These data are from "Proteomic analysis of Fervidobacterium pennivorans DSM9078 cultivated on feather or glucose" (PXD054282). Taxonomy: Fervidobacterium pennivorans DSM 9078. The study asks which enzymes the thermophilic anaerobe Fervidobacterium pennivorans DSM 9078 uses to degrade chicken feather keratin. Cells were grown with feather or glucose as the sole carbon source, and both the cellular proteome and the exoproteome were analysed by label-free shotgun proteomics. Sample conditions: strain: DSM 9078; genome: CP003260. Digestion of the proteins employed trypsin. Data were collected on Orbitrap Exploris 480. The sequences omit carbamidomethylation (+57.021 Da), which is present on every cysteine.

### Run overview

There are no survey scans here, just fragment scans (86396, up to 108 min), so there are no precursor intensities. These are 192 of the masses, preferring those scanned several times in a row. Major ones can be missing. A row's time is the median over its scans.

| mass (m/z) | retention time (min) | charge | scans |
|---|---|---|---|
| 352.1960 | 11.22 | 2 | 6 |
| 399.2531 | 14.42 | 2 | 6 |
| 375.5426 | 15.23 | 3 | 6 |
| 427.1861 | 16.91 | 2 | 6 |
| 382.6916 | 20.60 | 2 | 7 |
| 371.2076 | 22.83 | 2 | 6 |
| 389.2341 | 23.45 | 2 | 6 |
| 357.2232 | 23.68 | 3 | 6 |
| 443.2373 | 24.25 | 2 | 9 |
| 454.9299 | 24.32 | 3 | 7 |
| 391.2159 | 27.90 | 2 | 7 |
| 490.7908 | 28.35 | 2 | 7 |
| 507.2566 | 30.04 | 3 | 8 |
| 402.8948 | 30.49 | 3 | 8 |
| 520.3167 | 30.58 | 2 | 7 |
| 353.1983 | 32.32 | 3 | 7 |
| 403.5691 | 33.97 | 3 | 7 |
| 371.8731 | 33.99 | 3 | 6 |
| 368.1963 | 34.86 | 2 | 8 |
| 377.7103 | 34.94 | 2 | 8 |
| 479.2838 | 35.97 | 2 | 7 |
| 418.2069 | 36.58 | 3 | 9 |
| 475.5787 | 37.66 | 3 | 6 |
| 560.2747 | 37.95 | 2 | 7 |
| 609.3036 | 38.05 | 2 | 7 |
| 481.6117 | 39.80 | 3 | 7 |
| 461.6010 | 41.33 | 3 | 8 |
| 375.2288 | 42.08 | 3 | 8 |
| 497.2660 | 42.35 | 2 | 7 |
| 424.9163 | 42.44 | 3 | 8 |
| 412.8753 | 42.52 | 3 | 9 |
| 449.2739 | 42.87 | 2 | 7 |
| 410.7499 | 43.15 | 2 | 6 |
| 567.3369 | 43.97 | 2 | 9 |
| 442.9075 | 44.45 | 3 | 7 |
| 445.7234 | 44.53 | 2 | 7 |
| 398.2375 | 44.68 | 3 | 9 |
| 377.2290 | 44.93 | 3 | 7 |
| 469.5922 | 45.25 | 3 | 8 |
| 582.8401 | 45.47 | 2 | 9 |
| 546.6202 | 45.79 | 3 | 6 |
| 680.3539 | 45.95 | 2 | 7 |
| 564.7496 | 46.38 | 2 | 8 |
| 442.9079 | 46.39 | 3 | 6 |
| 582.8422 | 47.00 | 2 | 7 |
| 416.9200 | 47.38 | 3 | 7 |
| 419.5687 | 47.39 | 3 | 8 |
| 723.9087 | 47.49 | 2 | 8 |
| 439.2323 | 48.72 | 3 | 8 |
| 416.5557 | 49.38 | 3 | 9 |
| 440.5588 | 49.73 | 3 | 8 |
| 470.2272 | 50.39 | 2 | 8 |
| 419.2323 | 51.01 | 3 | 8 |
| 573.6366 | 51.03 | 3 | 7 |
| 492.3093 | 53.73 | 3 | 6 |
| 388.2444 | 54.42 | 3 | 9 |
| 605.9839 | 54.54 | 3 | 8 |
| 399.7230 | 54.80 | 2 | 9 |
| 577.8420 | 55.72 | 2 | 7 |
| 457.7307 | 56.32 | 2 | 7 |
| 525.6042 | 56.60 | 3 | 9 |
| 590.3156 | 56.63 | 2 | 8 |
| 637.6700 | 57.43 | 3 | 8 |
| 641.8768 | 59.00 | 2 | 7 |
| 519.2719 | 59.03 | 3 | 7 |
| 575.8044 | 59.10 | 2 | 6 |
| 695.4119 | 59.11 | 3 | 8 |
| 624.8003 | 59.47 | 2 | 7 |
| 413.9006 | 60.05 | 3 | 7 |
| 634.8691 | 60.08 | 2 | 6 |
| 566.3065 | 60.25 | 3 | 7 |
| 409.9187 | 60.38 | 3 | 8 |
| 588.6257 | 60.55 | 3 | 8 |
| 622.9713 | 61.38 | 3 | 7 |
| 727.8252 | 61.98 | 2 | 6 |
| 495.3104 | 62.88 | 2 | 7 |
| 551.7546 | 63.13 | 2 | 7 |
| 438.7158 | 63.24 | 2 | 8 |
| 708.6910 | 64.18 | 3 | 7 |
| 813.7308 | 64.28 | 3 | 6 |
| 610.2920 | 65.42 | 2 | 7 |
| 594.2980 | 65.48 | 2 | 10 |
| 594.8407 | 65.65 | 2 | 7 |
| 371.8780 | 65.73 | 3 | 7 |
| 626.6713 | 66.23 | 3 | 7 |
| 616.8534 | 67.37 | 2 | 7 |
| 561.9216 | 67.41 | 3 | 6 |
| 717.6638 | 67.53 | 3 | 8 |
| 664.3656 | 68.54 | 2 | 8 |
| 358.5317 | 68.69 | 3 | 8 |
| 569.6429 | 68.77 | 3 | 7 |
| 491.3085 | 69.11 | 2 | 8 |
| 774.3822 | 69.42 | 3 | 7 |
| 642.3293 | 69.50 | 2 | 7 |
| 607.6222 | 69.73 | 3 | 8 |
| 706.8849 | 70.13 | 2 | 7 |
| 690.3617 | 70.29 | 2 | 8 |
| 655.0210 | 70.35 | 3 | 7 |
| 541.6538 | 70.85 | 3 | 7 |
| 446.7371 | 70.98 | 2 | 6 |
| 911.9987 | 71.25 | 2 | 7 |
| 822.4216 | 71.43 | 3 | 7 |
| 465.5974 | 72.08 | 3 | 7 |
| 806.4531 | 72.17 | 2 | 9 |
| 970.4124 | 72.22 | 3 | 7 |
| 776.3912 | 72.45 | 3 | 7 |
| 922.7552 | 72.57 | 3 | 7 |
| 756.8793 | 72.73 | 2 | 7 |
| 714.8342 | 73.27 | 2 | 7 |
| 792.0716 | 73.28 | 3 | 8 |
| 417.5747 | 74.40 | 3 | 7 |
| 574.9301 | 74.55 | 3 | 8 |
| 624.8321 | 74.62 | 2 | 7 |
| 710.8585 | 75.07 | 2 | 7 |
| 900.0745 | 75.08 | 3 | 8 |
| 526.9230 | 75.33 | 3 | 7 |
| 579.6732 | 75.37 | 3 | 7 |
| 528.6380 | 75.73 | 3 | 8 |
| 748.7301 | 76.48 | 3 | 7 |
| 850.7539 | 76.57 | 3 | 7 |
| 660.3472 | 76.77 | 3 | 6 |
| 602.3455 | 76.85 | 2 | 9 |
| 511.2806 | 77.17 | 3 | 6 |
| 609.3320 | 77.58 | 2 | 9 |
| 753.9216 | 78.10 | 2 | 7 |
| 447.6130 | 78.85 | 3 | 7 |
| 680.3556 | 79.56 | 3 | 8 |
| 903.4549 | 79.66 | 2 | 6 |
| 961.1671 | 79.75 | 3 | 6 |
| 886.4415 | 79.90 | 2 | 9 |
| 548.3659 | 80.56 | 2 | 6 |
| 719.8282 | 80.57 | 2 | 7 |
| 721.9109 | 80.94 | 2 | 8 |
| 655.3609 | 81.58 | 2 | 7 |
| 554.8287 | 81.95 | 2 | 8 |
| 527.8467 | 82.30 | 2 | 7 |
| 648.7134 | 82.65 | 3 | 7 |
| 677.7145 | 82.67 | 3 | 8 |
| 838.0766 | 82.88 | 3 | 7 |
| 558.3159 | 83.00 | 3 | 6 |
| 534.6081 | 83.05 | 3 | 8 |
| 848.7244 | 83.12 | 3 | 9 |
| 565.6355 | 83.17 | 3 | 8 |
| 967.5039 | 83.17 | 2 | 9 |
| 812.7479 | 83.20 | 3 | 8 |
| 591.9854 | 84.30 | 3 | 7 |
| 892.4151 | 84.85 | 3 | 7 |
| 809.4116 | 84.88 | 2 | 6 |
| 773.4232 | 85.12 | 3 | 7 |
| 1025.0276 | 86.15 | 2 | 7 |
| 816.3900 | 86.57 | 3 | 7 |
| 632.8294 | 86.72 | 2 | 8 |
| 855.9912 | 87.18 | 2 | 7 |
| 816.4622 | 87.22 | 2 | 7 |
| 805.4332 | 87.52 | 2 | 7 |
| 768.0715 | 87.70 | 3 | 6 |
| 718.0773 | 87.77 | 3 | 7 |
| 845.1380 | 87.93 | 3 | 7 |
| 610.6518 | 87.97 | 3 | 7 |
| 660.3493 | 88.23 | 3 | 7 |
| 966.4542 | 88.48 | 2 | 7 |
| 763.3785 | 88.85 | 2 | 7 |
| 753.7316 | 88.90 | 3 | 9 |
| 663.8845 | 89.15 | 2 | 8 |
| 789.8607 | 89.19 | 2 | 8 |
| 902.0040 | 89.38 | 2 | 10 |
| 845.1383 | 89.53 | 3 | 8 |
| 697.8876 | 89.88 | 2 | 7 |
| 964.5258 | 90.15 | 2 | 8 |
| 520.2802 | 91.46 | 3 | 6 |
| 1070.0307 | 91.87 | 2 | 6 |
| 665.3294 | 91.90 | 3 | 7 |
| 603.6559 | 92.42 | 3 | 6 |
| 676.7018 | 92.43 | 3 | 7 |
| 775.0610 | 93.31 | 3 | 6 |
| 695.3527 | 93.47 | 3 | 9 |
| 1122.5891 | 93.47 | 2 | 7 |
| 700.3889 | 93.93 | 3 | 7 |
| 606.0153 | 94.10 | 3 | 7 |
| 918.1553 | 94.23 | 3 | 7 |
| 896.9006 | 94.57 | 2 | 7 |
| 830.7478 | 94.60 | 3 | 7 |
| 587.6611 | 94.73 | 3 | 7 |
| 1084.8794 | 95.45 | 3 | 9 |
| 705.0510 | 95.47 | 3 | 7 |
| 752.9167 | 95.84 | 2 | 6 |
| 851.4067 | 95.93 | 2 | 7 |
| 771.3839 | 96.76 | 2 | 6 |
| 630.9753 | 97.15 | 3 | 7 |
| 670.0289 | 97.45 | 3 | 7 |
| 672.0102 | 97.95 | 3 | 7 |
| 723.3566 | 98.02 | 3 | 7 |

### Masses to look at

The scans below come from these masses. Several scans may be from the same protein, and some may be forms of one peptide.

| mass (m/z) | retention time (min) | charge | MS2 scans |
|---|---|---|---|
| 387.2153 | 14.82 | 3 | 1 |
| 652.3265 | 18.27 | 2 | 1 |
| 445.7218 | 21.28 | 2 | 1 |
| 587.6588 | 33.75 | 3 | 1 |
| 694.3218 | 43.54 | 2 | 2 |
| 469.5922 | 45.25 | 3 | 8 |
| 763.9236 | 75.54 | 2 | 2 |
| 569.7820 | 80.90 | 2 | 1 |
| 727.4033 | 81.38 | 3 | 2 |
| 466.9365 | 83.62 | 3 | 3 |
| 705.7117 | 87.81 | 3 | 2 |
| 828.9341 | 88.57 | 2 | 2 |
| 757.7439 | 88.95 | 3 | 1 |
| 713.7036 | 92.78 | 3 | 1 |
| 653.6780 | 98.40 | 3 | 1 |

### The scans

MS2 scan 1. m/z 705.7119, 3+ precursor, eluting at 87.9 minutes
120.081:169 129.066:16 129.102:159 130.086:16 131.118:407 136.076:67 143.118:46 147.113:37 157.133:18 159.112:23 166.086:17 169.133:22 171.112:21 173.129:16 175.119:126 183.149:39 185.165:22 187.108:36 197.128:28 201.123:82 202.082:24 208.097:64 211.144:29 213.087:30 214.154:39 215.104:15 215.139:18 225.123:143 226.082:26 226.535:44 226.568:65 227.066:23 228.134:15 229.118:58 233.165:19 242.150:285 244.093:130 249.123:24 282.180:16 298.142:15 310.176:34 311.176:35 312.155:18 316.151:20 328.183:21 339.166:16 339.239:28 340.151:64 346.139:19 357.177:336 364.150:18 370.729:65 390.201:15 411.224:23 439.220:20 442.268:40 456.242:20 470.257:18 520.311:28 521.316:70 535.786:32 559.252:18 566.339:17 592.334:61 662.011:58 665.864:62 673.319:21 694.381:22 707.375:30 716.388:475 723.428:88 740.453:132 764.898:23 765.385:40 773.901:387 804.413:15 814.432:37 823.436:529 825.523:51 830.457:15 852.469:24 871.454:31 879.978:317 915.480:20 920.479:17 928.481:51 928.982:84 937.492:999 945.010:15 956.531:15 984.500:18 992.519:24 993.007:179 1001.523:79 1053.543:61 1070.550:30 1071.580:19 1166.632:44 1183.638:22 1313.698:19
Peak annotations:
* 175.119 = y1 +R
* 740.453 = y6
* 370.729 = y6 2+
* 956.531 = y8 +SE
* 535.786 = y9 2+ +N
* 592.334 = y10 2+ +L
* 665.864 = y11 2+ +F
* 716.388 = y12 2+ +T
* 773.901 = y13 2+ +D
* 823.436 = y14 2+ +V
* 879.978 = y15 2+ +I
* 937.492 = y16 2+ +D
* 1001.523 = y17 2+ +Q
* 242.150 = b2 +LQ
* 357.177 = b3 +D
* 470.257 = b4 +I
* 723.428 = y6-NH3
* 852.469 = y7-NH3
* 1053.543 = y9-NH3
* 1166.632 = y10-NH3
* 1313.698 = y11-NH3
* 707.375 = y12-H2O 2+
* 764.898 = y13-H2O 2+
* 765.385 = y13-NH3 2+
* 814.432 = y14-H2O 2+
* 928.481 = y16-H2O 2+
* 928.982 = y16-NH3 2+
* 992.519 = y17-H2O 2+
* 993.007 = y17-NH3 2+
* 225.123 = b2-NH3
* 339.166 = b3-H2O
* 340.151 = b3-NH3
* 214.154 = a2
* 442.268 = a4
* 187.108 = int. VD-CO
* 201.123 = int. DI-CO
* 202.082 = int. NS
* 215.104 = int. VD
* 228.134 = int. LN
* 229.118 = int. DI
* 244.093 = int. QD
* 249.123 = int. TF
* 298.142 = int. EPA
* 316.151 = int. VDT
* 328.183 = int. DIV
* 346.139 = int. DTF-H2O
* 364.150 = int. DTF
* 456.242 = int. QDIV
* 566.339 = int. PAQLR
* 120.081 = immonium F
Hits: {"LQDIVDTFLNSEPAQLRR": "secure, 99%"}
From: Magnesium transporter MgtE intracellular domain-containing protein (Ferpe_0030, H9U9J9)

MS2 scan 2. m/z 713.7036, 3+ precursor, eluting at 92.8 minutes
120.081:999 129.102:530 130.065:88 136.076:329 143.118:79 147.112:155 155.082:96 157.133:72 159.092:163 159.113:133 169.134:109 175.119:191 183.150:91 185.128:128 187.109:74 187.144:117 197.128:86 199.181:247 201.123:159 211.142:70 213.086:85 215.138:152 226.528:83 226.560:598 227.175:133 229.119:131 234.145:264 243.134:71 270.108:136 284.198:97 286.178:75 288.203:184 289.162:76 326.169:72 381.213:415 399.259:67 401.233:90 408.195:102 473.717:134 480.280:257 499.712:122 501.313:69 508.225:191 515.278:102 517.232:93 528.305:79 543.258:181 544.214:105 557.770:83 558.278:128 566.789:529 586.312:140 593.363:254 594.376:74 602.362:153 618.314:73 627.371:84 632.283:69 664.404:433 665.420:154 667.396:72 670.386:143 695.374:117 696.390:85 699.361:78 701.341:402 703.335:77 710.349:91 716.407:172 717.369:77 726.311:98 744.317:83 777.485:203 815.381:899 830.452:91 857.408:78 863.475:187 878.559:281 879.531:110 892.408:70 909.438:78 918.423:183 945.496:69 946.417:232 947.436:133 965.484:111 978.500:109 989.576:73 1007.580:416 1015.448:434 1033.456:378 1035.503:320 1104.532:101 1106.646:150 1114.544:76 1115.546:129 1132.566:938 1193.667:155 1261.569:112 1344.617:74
Peak annotations:
* 147.112 = y1 +K
* 234.145 = y2 +S
* 381.213 = y3 +F
* 480.280 = y4 +V
* 593.363 = y5 +L
* 664.404 = y6 +A
* 777.485 = y7 +L
* 1007.580 = y9 +ET
* 1106.646 = y10 +V
* 1193.667 = y11 +S
* 401.233 = b3 +RLM
* 201.123 = b3 2+
* 515.278 = b4 +N
* 586.312 = b5 +A
* 701.341 = b6 +D
* 815.381 = b7 +N
* 408.195 = b7 2+
* 946.417 = b8 +M
* 473.717 = b8 2+
* 1033.456 = b9 +S
* 517.232 = b9 2+
* 1261.569 = b11 +VE
* 129.102 = y1-H2O
* 989.576 = y9-H2O
* 1015.448 = b9-H2O
* 508.225 = b9-H2O 2+
* 1344.617 = b12-H2O
* 918.423 = a8
* 157.133 = int. LA-CO
* 159.113 = int. SV-CO
* 185.128 = int. LA
* 187.109 = int. SV
* 187.144 = int. TL-CO
* 197.128 = int. TL-H2O
* 215.138 = int. TL
* 229.119 = int. VE
* 284.198 = int. ALV
* 286.178 = int. TLA
* 399.259 = int. TLAL
* 120.081 = immonium F
Hits: {"RLMNADNMSVETLALVFSK": "secure, 99%"}
From: Magnesium transporter MgtE intracellular domain-containing protein (Ferpe_0030, H9U9J9)
Looks chimeric with: QLGM(ox)DVTFVPGDFNTLVNR (3+, m/z 713.69): y1 175.119, y2 289.162, y4 501.313, y5 602.362, y6 716.407, y7 863.475, y8 978.500

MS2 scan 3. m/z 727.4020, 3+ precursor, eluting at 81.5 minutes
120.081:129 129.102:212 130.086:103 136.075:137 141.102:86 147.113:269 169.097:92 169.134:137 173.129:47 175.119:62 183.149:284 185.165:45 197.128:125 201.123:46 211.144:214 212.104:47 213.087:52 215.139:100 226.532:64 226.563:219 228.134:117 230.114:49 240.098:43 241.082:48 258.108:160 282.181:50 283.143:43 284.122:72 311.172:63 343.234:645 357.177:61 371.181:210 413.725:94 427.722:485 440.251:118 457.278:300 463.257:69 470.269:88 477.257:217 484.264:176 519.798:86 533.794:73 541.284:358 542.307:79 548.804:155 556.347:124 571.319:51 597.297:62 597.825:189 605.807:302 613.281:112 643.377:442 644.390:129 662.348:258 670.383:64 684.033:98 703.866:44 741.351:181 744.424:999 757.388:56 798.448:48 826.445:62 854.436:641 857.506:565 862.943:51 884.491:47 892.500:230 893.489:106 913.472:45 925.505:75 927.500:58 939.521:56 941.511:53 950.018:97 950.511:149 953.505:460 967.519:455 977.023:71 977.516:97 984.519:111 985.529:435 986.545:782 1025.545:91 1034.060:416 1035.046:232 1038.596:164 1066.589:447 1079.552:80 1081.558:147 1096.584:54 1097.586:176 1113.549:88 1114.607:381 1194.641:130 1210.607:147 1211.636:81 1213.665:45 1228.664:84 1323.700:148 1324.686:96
Peak annotations:
* 147.113 = y1 +K
* 343.234 = y3 +PV
* 457.278 = y4 +N
* 556.347 = y5 +V
* 643.377 = y6 +S
* 744.424 = y7 +T
* 857.506 = y8 +L
* 986.545 = y9 +E
* 1114.607 = y10 +Q
* 892.500 = y16 2+
* 950.018 = y17 2+ +D
* 985.529 = y18 2+ +A
* 1034.060 = y19 2+ +P
* 211.144 = b2 +LP
* 282.181 = b3 +A
* 854.436 = b8
* 427.722 = b8 2+
* 967.519 = b9 +L
* 484.264 = b9 2+
* 1066.589 = b10 +V
* 533.794 = b10 2+
* 1194.641 = b11 +Q
* 597.825 = b11 2+
* 1323.700 = b12 +E
* 662.348 = b12 2+
* 129.102 = y1-H2O
* 130.086 = y1-NH3
* 440.251 = y4-NH3
* 1097.586 = y10-NH3
* 548.804 = y10-H2O 2+
* 977.023 = y18-NH3 2+
* 1025.545 = y19-NH3 2+
* 183.149 = a2
* 826.445 = a8
* 939.521 = a9
* 1038.596 = a10
* 141.102 = int. PA-CO
* 169.097 = int. PA
* 169.134 = int. PV-CO
* 197.128 = int. PV
* 212.104 = int. NP
* 215.139 = int. LT
* 228.134 = int. VQ
* 230.114 = int. QE-CO
* 240.098 = int. QE-H2O
* 258.108 = int. QE
* 284.122 = int. PAD
* 311.172 = int. VNP
* 357.177 = int. VQE
* 470.269 = int. RAEL
* 950.511 = y17 2+ isotope
* 977.516 = y18-NH3 2+ isotope
Hits: {"LPADTRAELVQELTSVNPVK": "secure, 99%"}
From: Magnesium transporter MgtE intracellular domain-containing protein (Ferpe_0030, H9U9J9)

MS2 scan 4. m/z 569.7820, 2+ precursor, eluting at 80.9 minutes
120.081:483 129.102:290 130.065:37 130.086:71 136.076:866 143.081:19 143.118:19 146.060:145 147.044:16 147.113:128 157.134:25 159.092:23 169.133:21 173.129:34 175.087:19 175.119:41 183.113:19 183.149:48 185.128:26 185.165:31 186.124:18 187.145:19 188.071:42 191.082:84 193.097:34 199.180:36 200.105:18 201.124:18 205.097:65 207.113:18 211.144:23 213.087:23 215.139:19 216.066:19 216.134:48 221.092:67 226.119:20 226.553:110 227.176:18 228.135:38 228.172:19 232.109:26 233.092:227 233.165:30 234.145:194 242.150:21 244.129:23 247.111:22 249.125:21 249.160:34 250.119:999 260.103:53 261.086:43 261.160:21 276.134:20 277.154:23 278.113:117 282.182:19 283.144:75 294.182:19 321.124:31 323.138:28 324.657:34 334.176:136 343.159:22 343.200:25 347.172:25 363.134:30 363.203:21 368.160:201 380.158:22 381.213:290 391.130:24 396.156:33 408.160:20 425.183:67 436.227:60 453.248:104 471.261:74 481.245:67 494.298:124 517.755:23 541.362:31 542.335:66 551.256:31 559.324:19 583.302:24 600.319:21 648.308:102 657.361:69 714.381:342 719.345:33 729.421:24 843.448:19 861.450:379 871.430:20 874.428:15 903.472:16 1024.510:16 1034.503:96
Peak annotations:
* 147.113 = y1 +K
* 234.145 = y2 +S
* 381.213 = y3 +F
* 494.298 = y4 +L
* 657.361 = y5 +Y
* 714.381 = y6 +G
* 861.450 = y7 +F
* 1024.510 = y8 +Y
* 278.113 = b2 +NY
* 425.183 = b3 +F
* 129.102 = y1-H2O
* 130.086 = y1-NH3
* 216.134 = y2-H2O
* 363.203 = y3-H2O
* 843.448 = y7-H2O
* 260.103 = b2-H2O
* 261.086 = b2-NH3
* 408.160 = b3-NH3
* 250.119 = a2
* 193.097 = int. GY-CO
* 205.097 = int. FG
* 221.092 = int. GY
* 233.165 = int. LF-CO
* 249.160 = int. YL-CO
* 261.160 = int. LF
* 277.154 = int. YL
* 334.176 = int. GYL
* 368.160 = int. YFG
* 481.245 = int. FGYL
* 120.081 = immonium F
* 136.076 = immonium Y
Hits: {"NYFGYLFSK": "secure, 99%"}
From: Magnesium transporter MgtE intracellular domain-containing protein (Ferpe_0030, H9U9J9)

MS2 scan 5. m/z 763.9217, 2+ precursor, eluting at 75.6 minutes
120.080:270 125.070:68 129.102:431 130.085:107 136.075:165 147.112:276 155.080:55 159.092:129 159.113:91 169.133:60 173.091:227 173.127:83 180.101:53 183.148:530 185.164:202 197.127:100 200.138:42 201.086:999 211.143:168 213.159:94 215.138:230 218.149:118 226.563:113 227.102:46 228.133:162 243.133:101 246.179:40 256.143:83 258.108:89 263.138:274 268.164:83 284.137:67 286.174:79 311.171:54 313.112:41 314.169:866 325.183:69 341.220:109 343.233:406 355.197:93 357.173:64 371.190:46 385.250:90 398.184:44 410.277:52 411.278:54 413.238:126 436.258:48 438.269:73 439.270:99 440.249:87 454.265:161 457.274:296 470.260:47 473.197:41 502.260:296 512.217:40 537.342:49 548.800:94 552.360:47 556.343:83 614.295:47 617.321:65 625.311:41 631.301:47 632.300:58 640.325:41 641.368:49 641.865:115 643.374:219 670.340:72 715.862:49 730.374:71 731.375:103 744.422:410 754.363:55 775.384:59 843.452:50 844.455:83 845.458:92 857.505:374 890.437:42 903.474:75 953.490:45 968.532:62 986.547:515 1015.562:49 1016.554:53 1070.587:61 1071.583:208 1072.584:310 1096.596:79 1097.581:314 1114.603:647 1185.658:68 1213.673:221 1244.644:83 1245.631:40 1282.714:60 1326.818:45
Compared with scan 3, the neutral mass is about 653.36 Da lighter. The peaks in common include scan 3's y3, y4, y5, y6, y7, y8, y9 and y10. Moved by the same mass: scan 3's b8 to 201.086 (b2 here), b9 to 314.169 (b3 here), b10 to 413.238 (b4 here), b12 to 670.340 (b6 here).
Peak annotations:
* 147.112 = y1 +K
* 246.179 = y2 +V
* 343.233 = y3 +P
* 457.274 = y4 +N
* 556.343 = y5 +V
* 643.374 = y6 +S
* 744.422 = y7 +T
* 857.505 = y8 +L
* 986.547 = y9 +E
* 1114.603 = y10 +Q
* 1213.673 = y11 +V
* 201.086 = b2 +AE
* 314.169 = b3 +L
* 413.238 = b4 +V
* 670.340 = b6 +QE
* 129.102 = y1-H2O
* 130.085 = y1-NH3
* 440.249 = y4-NH3
* 968.532 = y9-H2O
* 1096.596 = y10-H2O
* 1097.581 = y10-NH3
* 548.800 = y10-H2O 2+
* 953.490 = b9-H2O
* 173.091 = a2
* 286.174 = a3
* 169.133 = int. PV-CO
* 185.164 = int. LV-CO
* 197.127 = int. PV
* 200.138 = int. VQ-CO
* 213.159 = int. LV
* 215.138 = int. LT
* 228.133 = int. VQ
* 243.133 = int. EL
* 258.108 = int. QE
* 311.171 = int. VNP
* 341.220 = int. LVQ
* 357.173 = int. VQE
* 371.190 = int. QEL
* 470.260 = int. ELVQ
Hits: {"AELVQELTSVNPVK": "secure, 99%"}
From: Magnesium transporter MgtE intracellular domain-containing protein (Ferpe_0030, H9U9J9)

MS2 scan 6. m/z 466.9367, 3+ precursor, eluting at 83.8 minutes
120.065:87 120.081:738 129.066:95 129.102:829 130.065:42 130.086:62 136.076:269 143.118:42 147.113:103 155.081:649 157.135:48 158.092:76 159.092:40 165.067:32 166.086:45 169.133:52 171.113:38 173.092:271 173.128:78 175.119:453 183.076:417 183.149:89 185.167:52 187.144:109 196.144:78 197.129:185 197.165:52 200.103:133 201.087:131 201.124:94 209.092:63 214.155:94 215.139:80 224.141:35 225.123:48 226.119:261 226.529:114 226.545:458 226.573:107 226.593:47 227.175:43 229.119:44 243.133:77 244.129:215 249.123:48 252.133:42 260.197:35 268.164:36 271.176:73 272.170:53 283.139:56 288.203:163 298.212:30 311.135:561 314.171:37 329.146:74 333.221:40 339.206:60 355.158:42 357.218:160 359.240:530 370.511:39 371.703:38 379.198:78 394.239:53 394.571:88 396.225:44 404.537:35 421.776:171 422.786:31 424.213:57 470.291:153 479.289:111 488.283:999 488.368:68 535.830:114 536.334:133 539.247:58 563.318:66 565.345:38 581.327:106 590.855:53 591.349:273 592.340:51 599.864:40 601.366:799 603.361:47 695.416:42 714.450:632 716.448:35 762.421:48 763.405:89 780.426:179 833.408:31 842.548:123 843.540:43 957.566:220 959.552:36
Peak annotations:
* 175.119 = y1 +R
* 288.203 = y2 +L
* 359.240 = y3 +A
* 488.283 = y4 +E
* 601.366 = y5 +L
* 714.450 = y6 +L
* 842.548 = y7 +K
* 421.776 = y7 2+
* 957.566 = y8 +D
* 479.289 = y8 2+
* 535.830 = y9 2+ +I
* 599.864 = y10 2+ +Q
* 201.087 = b2 +EA
* 329.146 = b3 +Q
* 158.092 = y1-NH3
* 271.176 = y2-NH3
* 590.855 = y10-H2O 2+
* 591.349 = y10-NH3 2+
* 183.076 = b2-H2O
* 311.135 = b3-H2O
* 539.247 = b5-H2O
* 780.426 = b7-H2O
* 173.092 = a2
* 200.103 = int. AQ
* 201.124 = int. ID-CO
* 215.139 = int. LE-CO
* 225.123 = int. LE-H2O
* 227.175 = int. LL
* 229.119 = int. ID
* 243.133 = int. LE
* 244.129 = int. DK
* 314.171 = int. LEA
* 536.334 = y9 2+ isotope
Hits: {"EAQIDKLLEALR": "secure, 99%"}
From: Magnesium transporter MgtE intracellular domain-containing protein (Ferpe_0030, H9U9J9)

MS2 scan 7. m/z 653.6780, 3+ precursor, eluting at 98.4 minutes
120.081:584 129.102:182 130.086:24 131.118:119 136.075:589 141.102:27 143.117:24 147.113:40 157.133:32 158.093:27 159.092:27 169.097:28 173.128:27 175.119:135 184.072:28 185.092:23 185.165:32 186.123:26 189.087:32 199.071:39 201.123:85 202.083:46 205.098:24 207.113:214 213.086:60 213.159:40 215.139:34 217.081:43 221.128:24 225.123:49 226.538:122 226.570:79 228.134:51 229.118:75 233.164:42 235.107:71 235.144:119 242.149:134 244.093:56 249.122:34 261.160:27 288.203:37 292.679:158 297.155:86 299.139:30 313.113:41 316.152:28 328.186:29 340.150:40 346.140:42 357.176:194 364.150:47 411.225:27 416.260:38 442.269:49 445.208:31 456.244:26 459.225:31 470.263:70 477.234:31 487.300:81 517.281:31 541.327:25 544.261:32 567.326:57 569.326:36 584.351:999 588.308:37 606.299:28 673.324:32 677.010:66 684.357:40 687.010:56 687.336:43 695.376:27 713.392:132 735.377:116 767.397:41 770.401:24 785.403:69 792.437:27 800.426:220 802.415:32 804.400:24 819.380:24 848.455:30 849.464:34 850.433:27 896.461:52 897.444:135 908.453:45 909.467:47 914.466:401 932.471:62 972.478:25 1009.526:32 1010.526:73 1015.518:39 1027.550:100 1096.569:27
Against scan 1, the neutral mass is about 156.10 Da lighter. Recurring here: that scan's b2, b3, b4 and y1. Moved by the same mass, divided by the ion's charge: scan 1's y6 to 584.351 (y5 here), y6 2+ to 292.679 (y5 2+ here), y8 to 800.426 (y7 here).
Peak annotations:
* 175.119 = y1 +R
* 288.203 = y2 +L
* 416.260 = y3 +Q
* 487.300 = y4 +A
* 584.351 = y5 +P
* 292.679 = y5 2+
* 713.392 = y6 +E
* 800.426 = y7 +S
* 914.466 = y8 +N
* 1027.550 = y9 +L
* 242.149 = b2 +LQ
* 357.176 = b3 +D
* 470.263 = b4 +I
* 569.326 = b5 +V
* 684.357 = b6 +D
* 785.403 = b7 +T
* 932.471 = b8 +F
* 158.093 = y1-NH3
* 567.326 = y5-NH3
* 695.376 = y6-H2O
* 896.461 = y8-H2O
* 897.444 = y8-NH3
* 1010.526 = y9-NH3
* 687.336 = y12-NH3 2+
* 850.433 = y15-H2O 2+
* 225.123 = b2-NH3
* 340.150 = b3-NH3
* 767.397 = b7-H2O
* 442.269 = a4
* 141.102 = int. PA-CO
* 169.097 = int. PA
* 184.072 = int. NS-H2O
* 185.165 = int. IV-CO
* 189.087 = int. DT-CO
* 199.071 = int. DT-H2O
* 201.123 = int. DI-CO
* 202.083 = int. NS
* 213.159 = int. IV
* 217.081 = int. DT
* 221.128 = int. TF-CO
* 228.134 = int. LN
* 229.118 = int. DI
* 233.164 = int. FL-CO
* 244.093 = int. QD
* 249.122 = int. TF
* 261.160 = int. FL
* 297.155 = int. PAQ
* 316.152 = int. VDT
* 328.186 = int. DIV
* 346.140 = int. DTF-H2O
* 364.150 = int. DTF
* 456.244 = int. QDIV
* 477.234 = int. DTFL
* 120.081 = immonium F
Hits: {"LQDIVDTFLNSEPAQLR": "secure, 99%"}
From: Magnesium transporter MgtE intracellular domain-containing protein (Ferpe_0030, H9U9J9)

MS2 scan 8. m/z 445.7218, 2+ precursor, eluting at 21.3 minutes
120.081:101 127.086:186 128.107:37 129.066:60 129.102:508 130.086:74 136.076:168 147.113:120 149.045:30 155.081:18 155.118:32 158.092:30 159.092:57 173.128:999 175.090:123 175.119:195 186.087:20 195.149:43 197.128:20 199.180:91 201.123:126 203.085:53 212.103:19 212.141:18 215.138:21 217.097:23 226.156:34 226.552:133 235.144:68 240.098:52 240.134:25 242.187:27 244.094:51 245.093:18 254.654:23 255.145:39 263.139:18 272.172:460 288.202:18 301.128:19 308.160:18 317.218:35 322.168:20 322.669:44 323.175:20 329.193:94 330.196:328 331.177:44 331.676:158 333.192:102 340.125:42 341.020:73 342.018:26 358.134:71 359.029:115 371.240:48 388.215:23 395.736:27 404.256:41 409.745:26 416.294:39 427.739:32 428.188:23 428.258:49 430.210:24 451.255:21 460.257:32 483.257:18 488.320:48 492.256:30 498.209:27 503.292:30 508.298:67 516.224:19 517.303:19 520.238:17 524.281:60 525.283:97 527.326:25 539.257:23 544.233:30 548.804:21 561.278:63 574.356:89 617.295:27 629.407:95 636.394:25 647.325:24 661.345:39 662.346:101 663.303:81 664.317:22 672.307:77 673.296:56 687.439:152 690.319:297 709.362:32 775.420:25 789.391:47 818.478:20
Peak annotations:
* 147.113 = y1 +K
* 333.192 = y2 +W
* 561.278 = y4 +NN
* 690.319 = y5 +E
* 789.391 = y6 +V
* 201.123 = b2 +TV
* 129.102 = y1-H2O
* 130.086 = y1-NH3
* 430.210 = y3-NH3
* 672.307 = y5-H2O
* 673.296 = y5-NH3
* 173.128 = a2
* 340.125 = int. ENN-H2O
* 358.134 = int. ENN
* 159.092 = immonium W
Hits: {"TVENNWK": "secure, 98%"}
From: Magnesium transporter MgtE intracellular domain-containing protein (Ferpe_0030, H9U9J9)

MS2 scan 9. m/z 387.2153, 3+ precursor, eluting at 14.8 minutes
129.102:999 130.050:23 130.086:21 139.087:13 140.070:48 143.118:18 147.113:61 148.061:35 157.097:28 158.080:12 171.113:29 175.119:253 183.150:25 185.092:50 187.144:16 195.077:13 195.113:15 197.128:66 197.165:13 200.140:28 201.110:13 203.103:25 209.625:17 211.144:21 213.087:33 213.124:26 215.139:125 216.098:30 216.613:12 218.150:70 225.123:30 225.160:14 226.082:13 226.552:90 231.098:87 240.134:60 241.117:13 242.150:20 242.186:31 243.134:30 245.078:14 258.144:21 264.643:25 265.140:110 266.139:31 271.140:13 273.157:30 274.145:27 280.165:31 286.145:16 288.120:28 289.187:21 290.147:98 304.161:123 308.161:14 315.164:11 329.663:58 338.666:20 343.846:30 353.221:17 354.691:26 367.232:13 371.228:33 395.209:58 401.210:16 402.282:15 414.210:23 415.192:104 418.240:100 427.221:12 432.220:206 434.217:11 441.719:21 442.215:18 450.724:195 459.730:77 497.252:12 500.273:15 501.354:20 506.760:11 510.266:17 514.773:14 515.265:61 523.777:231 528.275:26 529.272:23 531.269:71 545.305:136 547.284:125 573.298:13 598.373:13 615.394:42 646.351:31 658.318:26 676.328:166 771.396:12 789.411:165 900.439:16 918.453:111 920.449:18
Peak annotations:
* 175.119 = y1 +R
* 290.147 = y2 +D
* 418.240 = y3 +K
* 209.625 = y3 2+
* 547.284 = y4 +E
* 274.145 = y4 2+
* 676.328 = y5 +E
* 338.666 = y5 2+
* 789.411 = y6 +L
* 395.209 = y6 2+
* 918.453 = y7 +E
* 459.730 = y7 2+
* 523.777 = y8 2+ +K
* 242.186 = b2 +LK
* 371.228 = b3 +E
* 401.210 = y3-NH3
* 201.110 = y3-NH3 2+
* 529.272 = y4-H2O
* 265.140 = y4-H2O 2+
* 658.318 = y5-H2O
* 329.663 = y5-H2O 2+
* 771.396 = y6-H2O
* 900.439 = y7-H2O
* 450.724 = y7-H2O 2+
* 514.773 = y8-H2O 2+
* 515.265 = y8-NH3 2+
* 225.160 = b2-NH3
* 353.221 = b3-H2O
* 500.273 = int. KELE
Hits: {"LKELEEKDR": "secure, 99%"}
From: Magnesium transporter MgtE intracellular domain-containing protein (Ferpe_0030, H9U9J9)
Looks chimeric with: GVNVVKR (2+, m/z 386.25): b2 157.097, b3 271.140, y3 402.282, y4 501.354, y5 615.394

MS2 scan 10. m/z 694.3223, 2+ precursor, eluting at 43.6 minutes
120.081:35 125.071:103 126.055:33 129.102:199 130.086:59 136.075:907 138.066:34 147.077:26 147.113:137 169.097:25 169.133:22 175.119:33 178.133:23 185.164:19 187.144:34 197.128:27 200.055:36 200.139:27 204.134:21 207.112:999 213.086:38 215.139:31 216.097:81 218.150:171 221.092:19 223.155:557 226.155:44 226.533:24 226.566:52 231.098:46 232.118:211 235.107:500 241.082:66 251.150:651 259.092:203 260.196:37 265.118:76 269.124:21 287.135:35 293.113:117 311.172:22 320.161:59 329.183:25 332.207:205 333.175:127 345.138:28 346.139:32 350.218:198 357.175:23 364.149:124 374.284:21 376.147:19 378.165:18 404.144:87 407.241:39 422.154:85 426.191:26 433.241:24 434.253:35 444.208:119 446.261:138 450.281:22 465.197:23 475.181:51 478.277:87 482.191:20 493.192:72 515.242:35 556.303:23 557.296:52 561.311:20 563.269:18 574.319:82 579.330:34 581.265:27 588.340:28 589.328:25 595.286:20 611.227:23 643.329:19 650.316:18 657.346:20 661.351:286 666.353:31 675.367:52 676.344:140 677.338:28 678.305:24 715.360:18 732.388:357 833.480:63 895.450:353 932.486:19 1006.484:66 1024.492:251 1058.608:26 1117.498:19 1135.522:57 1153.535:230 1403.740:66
Peak annotations:
* 147.113 = y1 +K
* 218.150 = y2 +A
* 333.175 = y3 +D
* 446.261 = y4 +L
* 574.319 = y5 +Q
* 661.351 = y6 +S
* 732.388 = y7 +A
* 895.450 = y8 +Y
* 1024.492 = y9 +E
* 1153.535 = y10 +E
* 235.107 = b2 +AY
* 364.149 = b3 +E
* 493.192 = b4 +E
* 129.102 = y1-H2O
* 130.086 = y1-NH3
* 200.139 = y2-H2O
* 556.303 = y5-H2O
* 557.296 = y5-NH3
* 715.360 = y7-NH3
* 1006.484 = y9-H2O
* 1135.522 = y10-H2O
* 346.139 = b3-H2O
* 475.181 = b4-H2O
* 207.112 = a2
* 465.197 = a4
* 216.097 = int. SQ
* 231.098 = int. EE-CO
* 241.082 = int. EE-H2O
* 259.092 = int. EE
* 265.118 = int. YE-CO
* 269.124 = int. ASQ-H2O
* 287.135 = int. ASQ
* 293.113 = int. YE
* 311.172 = int. SQL-H2O
* 329.183 = int. SQL
* 357.175 = int. QLD
* 404.144 = int. YEE-H2O
* 422.154 = int. YEE
* 444.208 = int. SQLD
* 136.075 = immonium Y
Hits: {"AYEEYASQLDAK": "secure, 99%"}
From: Magnesium transporter MgtE intracellular domain-containing protein (Ferpe_0030, H9U9J9)

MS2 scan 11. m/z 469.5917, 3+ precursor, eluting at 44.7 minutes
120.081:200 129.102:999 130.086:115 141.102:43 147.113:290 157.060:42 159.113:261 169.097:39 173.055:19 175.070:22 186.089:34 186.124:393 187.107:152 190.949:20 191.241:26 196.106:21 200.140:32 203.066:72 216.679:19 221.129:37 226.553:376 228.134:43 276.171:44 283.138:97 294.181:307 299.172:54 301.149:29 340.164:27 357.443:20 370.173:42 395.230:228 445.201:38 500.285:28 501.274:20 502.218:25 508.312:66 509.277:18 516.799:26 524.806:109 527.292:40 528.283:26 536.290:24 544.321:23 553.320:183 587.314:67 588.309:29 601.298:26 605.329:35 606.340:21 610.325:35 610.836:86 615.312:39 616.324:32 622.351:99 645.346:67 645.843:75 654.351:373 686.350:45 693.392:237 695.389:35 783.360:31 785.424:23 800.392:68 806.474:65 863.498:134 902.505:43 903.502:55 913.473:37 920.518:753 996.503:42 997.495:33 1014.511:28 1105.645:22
Peak annotations: no ion series assigned
Hits: none found

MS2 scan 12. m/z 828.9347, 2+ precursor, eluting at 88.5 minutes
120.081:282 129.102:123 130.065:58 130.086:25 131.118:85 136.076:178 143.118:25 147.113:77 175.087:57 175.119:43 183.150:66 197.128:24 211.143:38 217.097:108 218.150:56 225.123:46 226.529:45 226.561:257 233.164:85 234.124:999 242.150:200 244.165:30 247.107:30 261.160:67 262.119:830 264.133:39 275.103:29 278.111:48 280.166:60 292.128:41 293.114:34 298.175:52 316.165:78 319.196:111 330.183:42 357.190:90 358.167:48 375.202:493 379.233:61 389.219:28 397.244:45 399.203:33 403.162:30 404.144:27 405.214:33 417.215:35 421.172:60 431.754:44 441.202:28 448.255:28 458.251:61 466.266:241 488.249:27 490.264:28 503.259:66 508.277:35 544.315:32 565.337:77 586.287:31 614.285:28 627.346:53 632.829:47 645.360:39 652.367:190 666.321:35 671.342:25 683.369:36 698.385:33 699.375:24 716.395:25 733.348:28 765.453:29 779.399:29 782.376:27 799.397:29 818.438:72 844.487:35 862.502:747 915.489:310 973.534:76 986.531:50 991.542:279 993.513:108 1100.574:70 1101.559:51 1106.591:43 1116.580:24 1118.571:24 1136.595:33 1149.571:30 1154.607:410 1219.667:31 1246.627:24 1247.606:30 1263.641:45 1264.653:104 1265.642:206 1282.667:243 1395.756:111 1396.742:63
Peak annotations:
* 147.113 = y1 +K
* 218.150 = y2 +A
* 319.196 = y3 +T
* 466.266 = y4 +F
* 565.337 = y5 +V
* 652.367 = y6 +S
* 765.453 = y7 +I
* 862.502 = y8 +P
* 431.754 = y8 2+
* 991.542 = y9 +E
* 1154.607 = y10 +Y
* 1282.667 = y11 +Q
* 1395.756 = y12 +I
* 698.385 = y12 2+
* 262.119 = b2 +NF
* 375.202 = b3 +I
* 503.259 = b4 +Q
* 666.321 = b5 +Y
* 129.102 = y1-H2O
* 130.086 = y1-NH3
* 448.255 = y4-H2O
* 844.487 = y8-H2O
* 973.534 = y9-H2O
* 1136.595 = y10-H2O
* 1264.653 = y11-H2O
* 1265.642 = y11-NH3
* 632.829 = y11-H2O 2+
* 357.190 = b3-H2O
* 234.124 = a2
* 183.150 = int. PI-CO
* 211.143 = int. PI
* 242.150 = int. IQ
* 264.133 = int. QY-CO
* 275.103 = int. YE-H2O
* 280.166 = int. PIS-H2O
* 292.128 = int. QY
* 293.114 = int. YE
* 298.175 = int. PIS
* 389.219 = int. FIQ
* 397.244 = int. PISV
* 403.162 = int. QYE-H2O
* 405.214 = int. IQY
* 421.172 = int. QYE
* 544.315 = int. PISVF
* 645.360 = int. PISVFT
* 120.081 = immonium F
* 136.076 = immonium Y
Hits: {"NFIQYEPISVFTAK": "secure, 99%"}
From: Magnesium transporter MgtE intracellular domain-containing protein (Ferpe_0030, H9U9J9)
Looks chimeric with: FLFKVDNEIIYNAPSSNLLER (3+, m/z 828.10): y1 175.119, b2 261.160, y7 818.438, y8 915.489, y9 986.531, y10 1100.574, b9 1106.591, b10 1219.667

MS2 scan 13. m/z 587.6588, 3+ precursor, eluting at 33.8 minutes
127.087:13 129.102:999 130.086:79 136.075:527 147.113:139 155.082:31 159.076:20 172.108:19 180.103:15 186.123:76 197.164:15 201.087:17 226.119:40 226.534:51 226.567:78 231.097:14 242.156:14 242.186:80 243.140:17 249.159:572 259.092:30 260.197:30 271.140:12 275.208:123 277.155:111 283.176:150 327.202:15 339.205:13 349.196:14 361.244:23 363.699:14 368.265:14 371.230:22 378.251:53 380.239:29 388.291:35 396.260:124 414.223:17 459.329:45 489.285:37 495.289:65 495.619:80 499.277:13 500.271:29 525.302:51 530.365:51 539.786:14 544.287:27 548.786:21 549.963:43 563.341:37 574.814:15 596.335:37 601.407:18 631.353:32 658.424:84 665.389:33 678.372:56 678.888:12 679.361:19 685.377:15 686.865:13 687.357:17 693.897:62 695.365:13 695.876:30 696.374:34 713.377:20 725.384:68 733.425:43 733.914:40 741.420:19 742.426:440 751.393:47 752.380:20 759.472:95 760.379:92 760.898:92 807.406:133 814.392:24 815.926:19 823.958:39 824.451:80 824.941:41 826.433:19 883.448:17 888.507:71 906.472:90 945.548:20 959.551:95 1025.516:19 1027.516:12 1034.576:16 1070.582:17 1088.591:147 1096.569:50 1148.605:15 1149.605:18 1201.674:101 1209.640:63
Peak annotations:
* 147.113 = y1 +K
* 260.197 = y2 +L
* 361.244 = y3 +T
* 563.341 = y5 +TT
* 678.372 = y6 +D
* 807.406 = y7 +E
* 906.472 = y8 +V
* 1034.576 = y9 +K
* 1148.605 = y10 +N
* 574.814 = y10 2+
* 631.353 = y11 2+ +L
* 695.876 = y12 2+ +E
* 824.451 = y14 2+ +KE
* 549.963 = y14 3+
* 242.186 = b2 +LK
* 371.230 = b3 +E
* 500.271 = b4 +E
* 751.393 = b13 2+
* 129.102 = y1-H2O
* 130.086 = y1-NH3
* 686.865 = y12-H2O 2+
* 687.357 = y12-NH3 2+
* 815.926 = y14-NH3 2+
* 596.335 = b5-NH3
* 696.374 = y12 2+ isotope
* 1149.605 = y10 isotope
Hits: {"LKEELNKVEDTTTLK": "secure, 99%"}
From: Magnesium transporter MgtE intracellular domain-containing protein (Ferpe_0030, H9U9J9)

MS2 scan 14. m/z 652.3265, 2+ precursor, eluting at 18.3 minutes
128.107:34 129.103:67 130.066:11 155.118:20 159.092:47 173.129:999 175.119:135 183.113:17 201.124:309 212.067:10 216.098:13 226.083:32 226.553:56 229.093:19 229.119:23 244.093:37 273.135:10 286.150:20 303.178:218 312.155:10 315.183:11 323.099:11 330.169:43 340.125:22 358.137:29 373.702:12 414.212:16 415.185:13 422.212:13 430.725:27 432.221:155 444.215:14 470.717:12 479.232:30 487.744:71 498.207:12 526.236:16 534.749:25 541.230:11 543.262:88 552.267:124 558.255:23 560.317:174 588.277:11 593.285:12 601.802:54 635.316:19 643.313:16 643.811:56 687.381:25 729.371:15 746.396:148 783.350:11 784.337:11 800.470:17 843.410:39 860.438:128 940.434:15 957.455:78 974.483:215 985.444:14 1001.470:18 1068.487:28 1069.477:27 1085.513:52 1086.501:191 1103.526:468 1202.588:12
Against scan 8, the neutral mass is about 413.21 Da heavier. Recurring here: that scan's b2. Shifted by that mass: scan 8's y1 to 560.317 (y4 here), y2 to 746.396 (y5 here), y4 to 974.483 (y7 here), y5 to 1103.526 (y8 here), y6 to 1202.588 (y9 here).
Peak annotations:
* 175.119 = y1 +R
* 303.178 = y2 +Q
* 432.221 = y3 +E
* 560.317 = y4 +K
* 746.396 = y5 +W
* 373.702 = y5 2+
* 860.438 = y6 +N
* 430.725 = y6 2+
* 974.483 = y7 +N
* 487.744 = y7 2+
* 1103.526 = y8 +E
* 552.267 = y8 2+
* 1202.588 = y9 +V
* 601.802 = y9 2+
* 201.124 = b2 +TV
* 330.169 = b3 +E
* 558.255 = b5 +NN
* 1001.470 = b8 +WKE
* 286.150 = y2-NH3
* 414.212 = y3-H2O
* 729.371 = y5-NH3
* 843.410 = y6-NH3
* 422.212 = y6-NH3 2+
* 957.455 = y7-NH3
* 479.232 = y7-NH3 2+
* 1085.513 = y8-H2O
* 1086.501 = y8-NH3
* 543.262 = y8-H2O 2+
* 593.285 = y9-NH3 2+
* 183.113 = b2-H2O
* 312.155 = b3-H2O
* 541.230 = b5-NH3
* 173.129 = a2
* 643.313 = p-H2O 2+
* 643.811 = p-NH3 2+
* 216.098 = int. EN-CO
* 226.083 = int. EN-H2O
* 229.093 = int. NN
* 229.119 = int. VE
* 244.093 = int. EN
* 315.183 = int. WK
* 340.125 = int. ENN-H2O
* 358.137 = int. ENN
* 159.092 = immonium W
Hits: {"TVENNWKEQR": "probable, 90%"}
From: Magnesium transporter MgtE intracellular domain-containing protein (Ferpe_0030, H9U9J9)

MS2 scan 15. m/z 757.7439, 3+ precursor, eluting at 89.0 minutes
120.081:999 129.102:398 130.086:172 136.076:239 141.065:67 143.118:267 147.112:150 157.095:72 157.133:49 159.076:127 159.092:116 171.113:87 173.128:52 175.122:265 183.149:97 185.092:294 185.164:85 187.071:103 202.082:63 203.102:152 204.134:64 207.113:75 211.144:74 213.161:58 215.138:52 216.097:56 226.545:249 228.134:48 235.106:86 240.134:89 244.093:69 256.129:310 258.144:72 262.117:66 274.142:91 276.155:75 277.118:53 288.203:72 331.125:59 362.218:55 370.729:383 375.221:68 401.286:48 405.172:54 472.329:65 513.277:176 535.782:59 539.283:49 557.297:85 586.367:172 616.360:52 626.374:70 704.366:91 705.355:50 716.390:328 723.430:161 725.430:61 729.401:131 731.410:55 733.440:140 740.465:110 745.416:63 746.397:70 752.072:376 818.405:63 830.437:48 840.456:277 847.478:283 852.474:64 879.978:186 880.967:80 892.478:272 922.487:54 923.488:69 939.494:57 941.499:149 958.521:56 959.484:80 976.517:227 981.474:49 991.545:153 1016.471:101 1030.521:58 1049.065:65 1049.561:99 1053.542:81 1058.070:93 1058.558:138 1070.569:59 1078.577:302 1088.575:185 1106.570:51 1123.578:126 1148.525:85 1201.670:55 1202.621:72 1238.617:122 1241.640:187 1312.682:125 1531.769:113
Compared with scan 1, this peptide measures about 156.10 Da heavier. Shared peaks include that scan's y1, y6, y6 2+, y9 2+, y12 2+ and y15 2+. Moved by the same mass: that scan's b3 to 513.277 (b4 here).
Peak annotations:
* 175.122 = y1 +R
* 740.465 = y6
* 370.729 = y6 2+
* 1070.569 = y9 +NSE
* 535.782 = y9 2+
* 716.390 = y12 2+ +TFL
* 879.978 = y15 2+ +IVD
* 1058.070 = y18 2+ +LQD
* 513.277 = b4
* 626.374 = b5 +I
* 725.430 = b6 +V
* 840.456 = b7 +D
* 941.499 = b8 +T
* 1088.575 = b9 +F
* 1201.670 = b10 +L
* 1531.769 = b13 +NSE
* 1049.065 = b18 2+
* 723.430 = y6-NH3
* 362.218 = y6-NH3 2+
* 852.474 = y7-NH3
* 939.494 = y8-NH3
* 1053.542 = y9-NH3
* 1049.561 = y18-NH3 2+
* 923.488 = b8-H2O
* 752.072 = p-NH3 3+
* 331.125 = int. NSE
* 120.081 = immonium F
Hits: {"RLQDIVDTFLNSEPAQLRR": "secure, 99%"}
From: Magnesium transporter MgtE intracellular domain-containing protein (Ferpe_0030, H9U9J9)

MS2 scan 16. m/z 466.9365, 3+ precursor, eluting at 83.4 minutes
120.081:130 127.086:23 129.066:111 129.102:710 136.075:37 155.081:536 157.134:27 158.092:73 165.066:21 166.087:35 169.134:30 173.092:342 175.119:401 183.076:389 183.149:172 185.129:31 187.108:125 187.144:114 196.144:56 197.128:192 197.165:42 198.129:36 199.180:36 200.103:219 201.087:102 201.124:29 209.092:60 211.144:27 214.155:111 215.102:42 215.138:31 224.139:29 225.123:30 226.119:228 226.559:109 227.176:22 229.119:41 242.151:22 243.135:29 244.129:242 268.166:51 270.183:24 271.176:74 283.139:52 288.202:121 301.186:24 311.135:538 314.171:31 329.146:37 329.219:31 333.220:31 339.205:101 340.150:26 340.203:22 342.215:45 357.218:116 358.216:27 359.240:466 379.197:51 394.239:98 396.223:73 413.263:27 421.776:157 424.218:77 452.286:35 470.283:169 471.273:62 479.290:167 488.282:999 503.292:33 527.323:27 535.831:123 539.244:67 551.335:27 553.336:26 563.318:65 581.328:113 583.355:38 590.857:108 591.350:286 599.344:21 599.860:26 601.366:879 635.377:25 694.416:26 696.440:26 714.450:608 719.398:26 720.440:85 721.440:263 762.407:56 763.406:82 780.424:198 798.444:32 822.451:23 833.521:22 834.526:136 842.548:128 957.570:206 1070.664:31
The same precursor as scan 6 and at about the same time. The peaks in common include scan 6's y5, y6, y7, y7 2+, y8, y8 2+, y9 2+ and y10 2+.
Peak annotations:
* 175.119 = y1 +R
* 288.202 = y2 +L
* 359.240 = y3 +A
* 488.282 = y4 +E
* 601.366 = y5 +L
* 301.186 = y5 2+
* 714.450 = y6 +L
* 842.548 = y7 +K
* 421.776 = y7 2+
* 957.570 = y8 +D
* 479.290 = y8 2+
* 1070.664 = y9 +I
* 535.831 = y9 2+
* 599.860 = y10 2+ +Q
* 635.377 = y11 2+ +A
* 201.087 = b2 +EA
* 329.146 = b3 +Q
* 158.092 = y1-NH3
* 271.176 = y2-NH3
* 342.215 = y3-NH3
* 583.355 = y5-H2O
* 696.440 = y6-H2O
* 413.263 = y7-NH3 2+
* 470.283 = y8-H2O 2+
* 527.323 = y9-NH3 2+
* 590.857 = y10-H2O 2+
* 591.350 = y10-NH3 2+
* 183.076 = b2-H2O
* 311.135 = b3-H2O
* 424.218 = b4-H2O
* 539.244 = b5-H2O
* 780.424 = b7-H2O
* 173.092 = a2
* 157.134 = int. AL-CO
* 185.129 = int. AL
* 199.180 = int. LL-CO
* 200.103 = int. AQ
* 201.124 = int. ID-CO
* 214.155 = int. QI-CO
* 215.138 = int. LE-CO
* 225.123 = int. LE-H2O
* 227.176 = int. LL
* 229.119 = int. ID
* 242.151 = int. QI
* 243.135 = int. LE
* 244.129 = int. DK
* 314.171 = int. LEA
Hits: {"EAQIDKLLEALR": "secure, 99%"}
From: Magnesium transporter MgtE intracellular domain-containing protein (Ferpe_0030, H9U9J9)

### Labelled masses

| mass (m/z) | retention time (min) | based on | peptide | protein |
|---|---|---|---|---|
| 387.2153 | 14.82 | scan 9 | LKELEEKDR | Magnesium transporter MgtE intracellular domain-containing protein (H9U9J9) |
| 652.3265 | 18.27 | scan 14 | TVENNWKEQR | Magnesium transporter MgtE intracellular domain-containing protein (H9U9J9) |
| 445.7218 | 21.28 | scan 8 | TVENNWK | Magnesium transporter MgtE intracellular domain-containing protein (H9U9J9) |
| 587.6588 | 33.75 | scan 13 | LKEELNKVEDTTTLK | Magnesium transporter MgtE intracellular domain-containing protein (H9U9J9) |
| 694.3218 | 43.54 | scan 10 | AYEEYASQLDAK | Magnesium transporter MgtE intracellular domain-containing protein (H9U9J9) |
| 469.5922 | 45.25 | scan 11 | unlabelled | - |
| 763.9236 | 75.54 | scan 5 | AELVQELTSVNPVK | Magnesium transporter MgtE intracellular domain-containing protein (H9U9J9) |
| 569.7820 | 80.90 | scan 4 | NYFGYLFSK | Magnesium transporter MgtE intracellular domain-containing protein (H9U9J9) |
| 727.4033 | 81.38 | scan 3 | LPADTRAELVQELTSVNPVK | Magnesium transporter MgtE intracellular domain-containing protein (H9U9J9) |
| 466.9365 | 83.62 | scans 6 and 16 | EAQIDKLLEALR | Magnesium transporter MgtE intracellular domain-containing protein (H9U9J9) |
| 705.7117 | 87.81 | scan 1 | LQDIVDTFLNSEPAQLRR | Magnesium transporter MgtE intracellular domain-containing protein (H9U9J9) |
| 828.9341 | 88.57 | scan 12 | NFIQYEPISVFTAK | Magnesium transporter MgtE intracellular domain-containing protein (H9U9J9) |
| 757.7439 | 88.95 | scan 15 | RLQDIVDTFLNSEPAQLRR | Magnesium transporter MgtE intracellular domain-containing protein (H9U9J9) |
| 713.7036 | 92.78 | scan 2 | RLMNADNMSVETLALVFSK | Magnesium transporter MgtE intracellular domain-containing protein (H9U9J9) |
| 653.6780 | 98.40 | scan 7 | LQDIVDTFLNSEPAQLR | Magnesium transporter MgtE intracellular domain-containing protein (H9U9J9) |

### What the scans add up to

- Scans 1, 2, 3, 4, 5, 6, 7, 8, 9, 10, 12, 13, 14, 15 and 16: 14 peptides of Magnesium transporter MgtE intracellular domain-containing protein (Ferpe_0030, H9U9J9). These scans cover residues 49-57, 63-76, 82-102 and 108-201 of its 313 residues.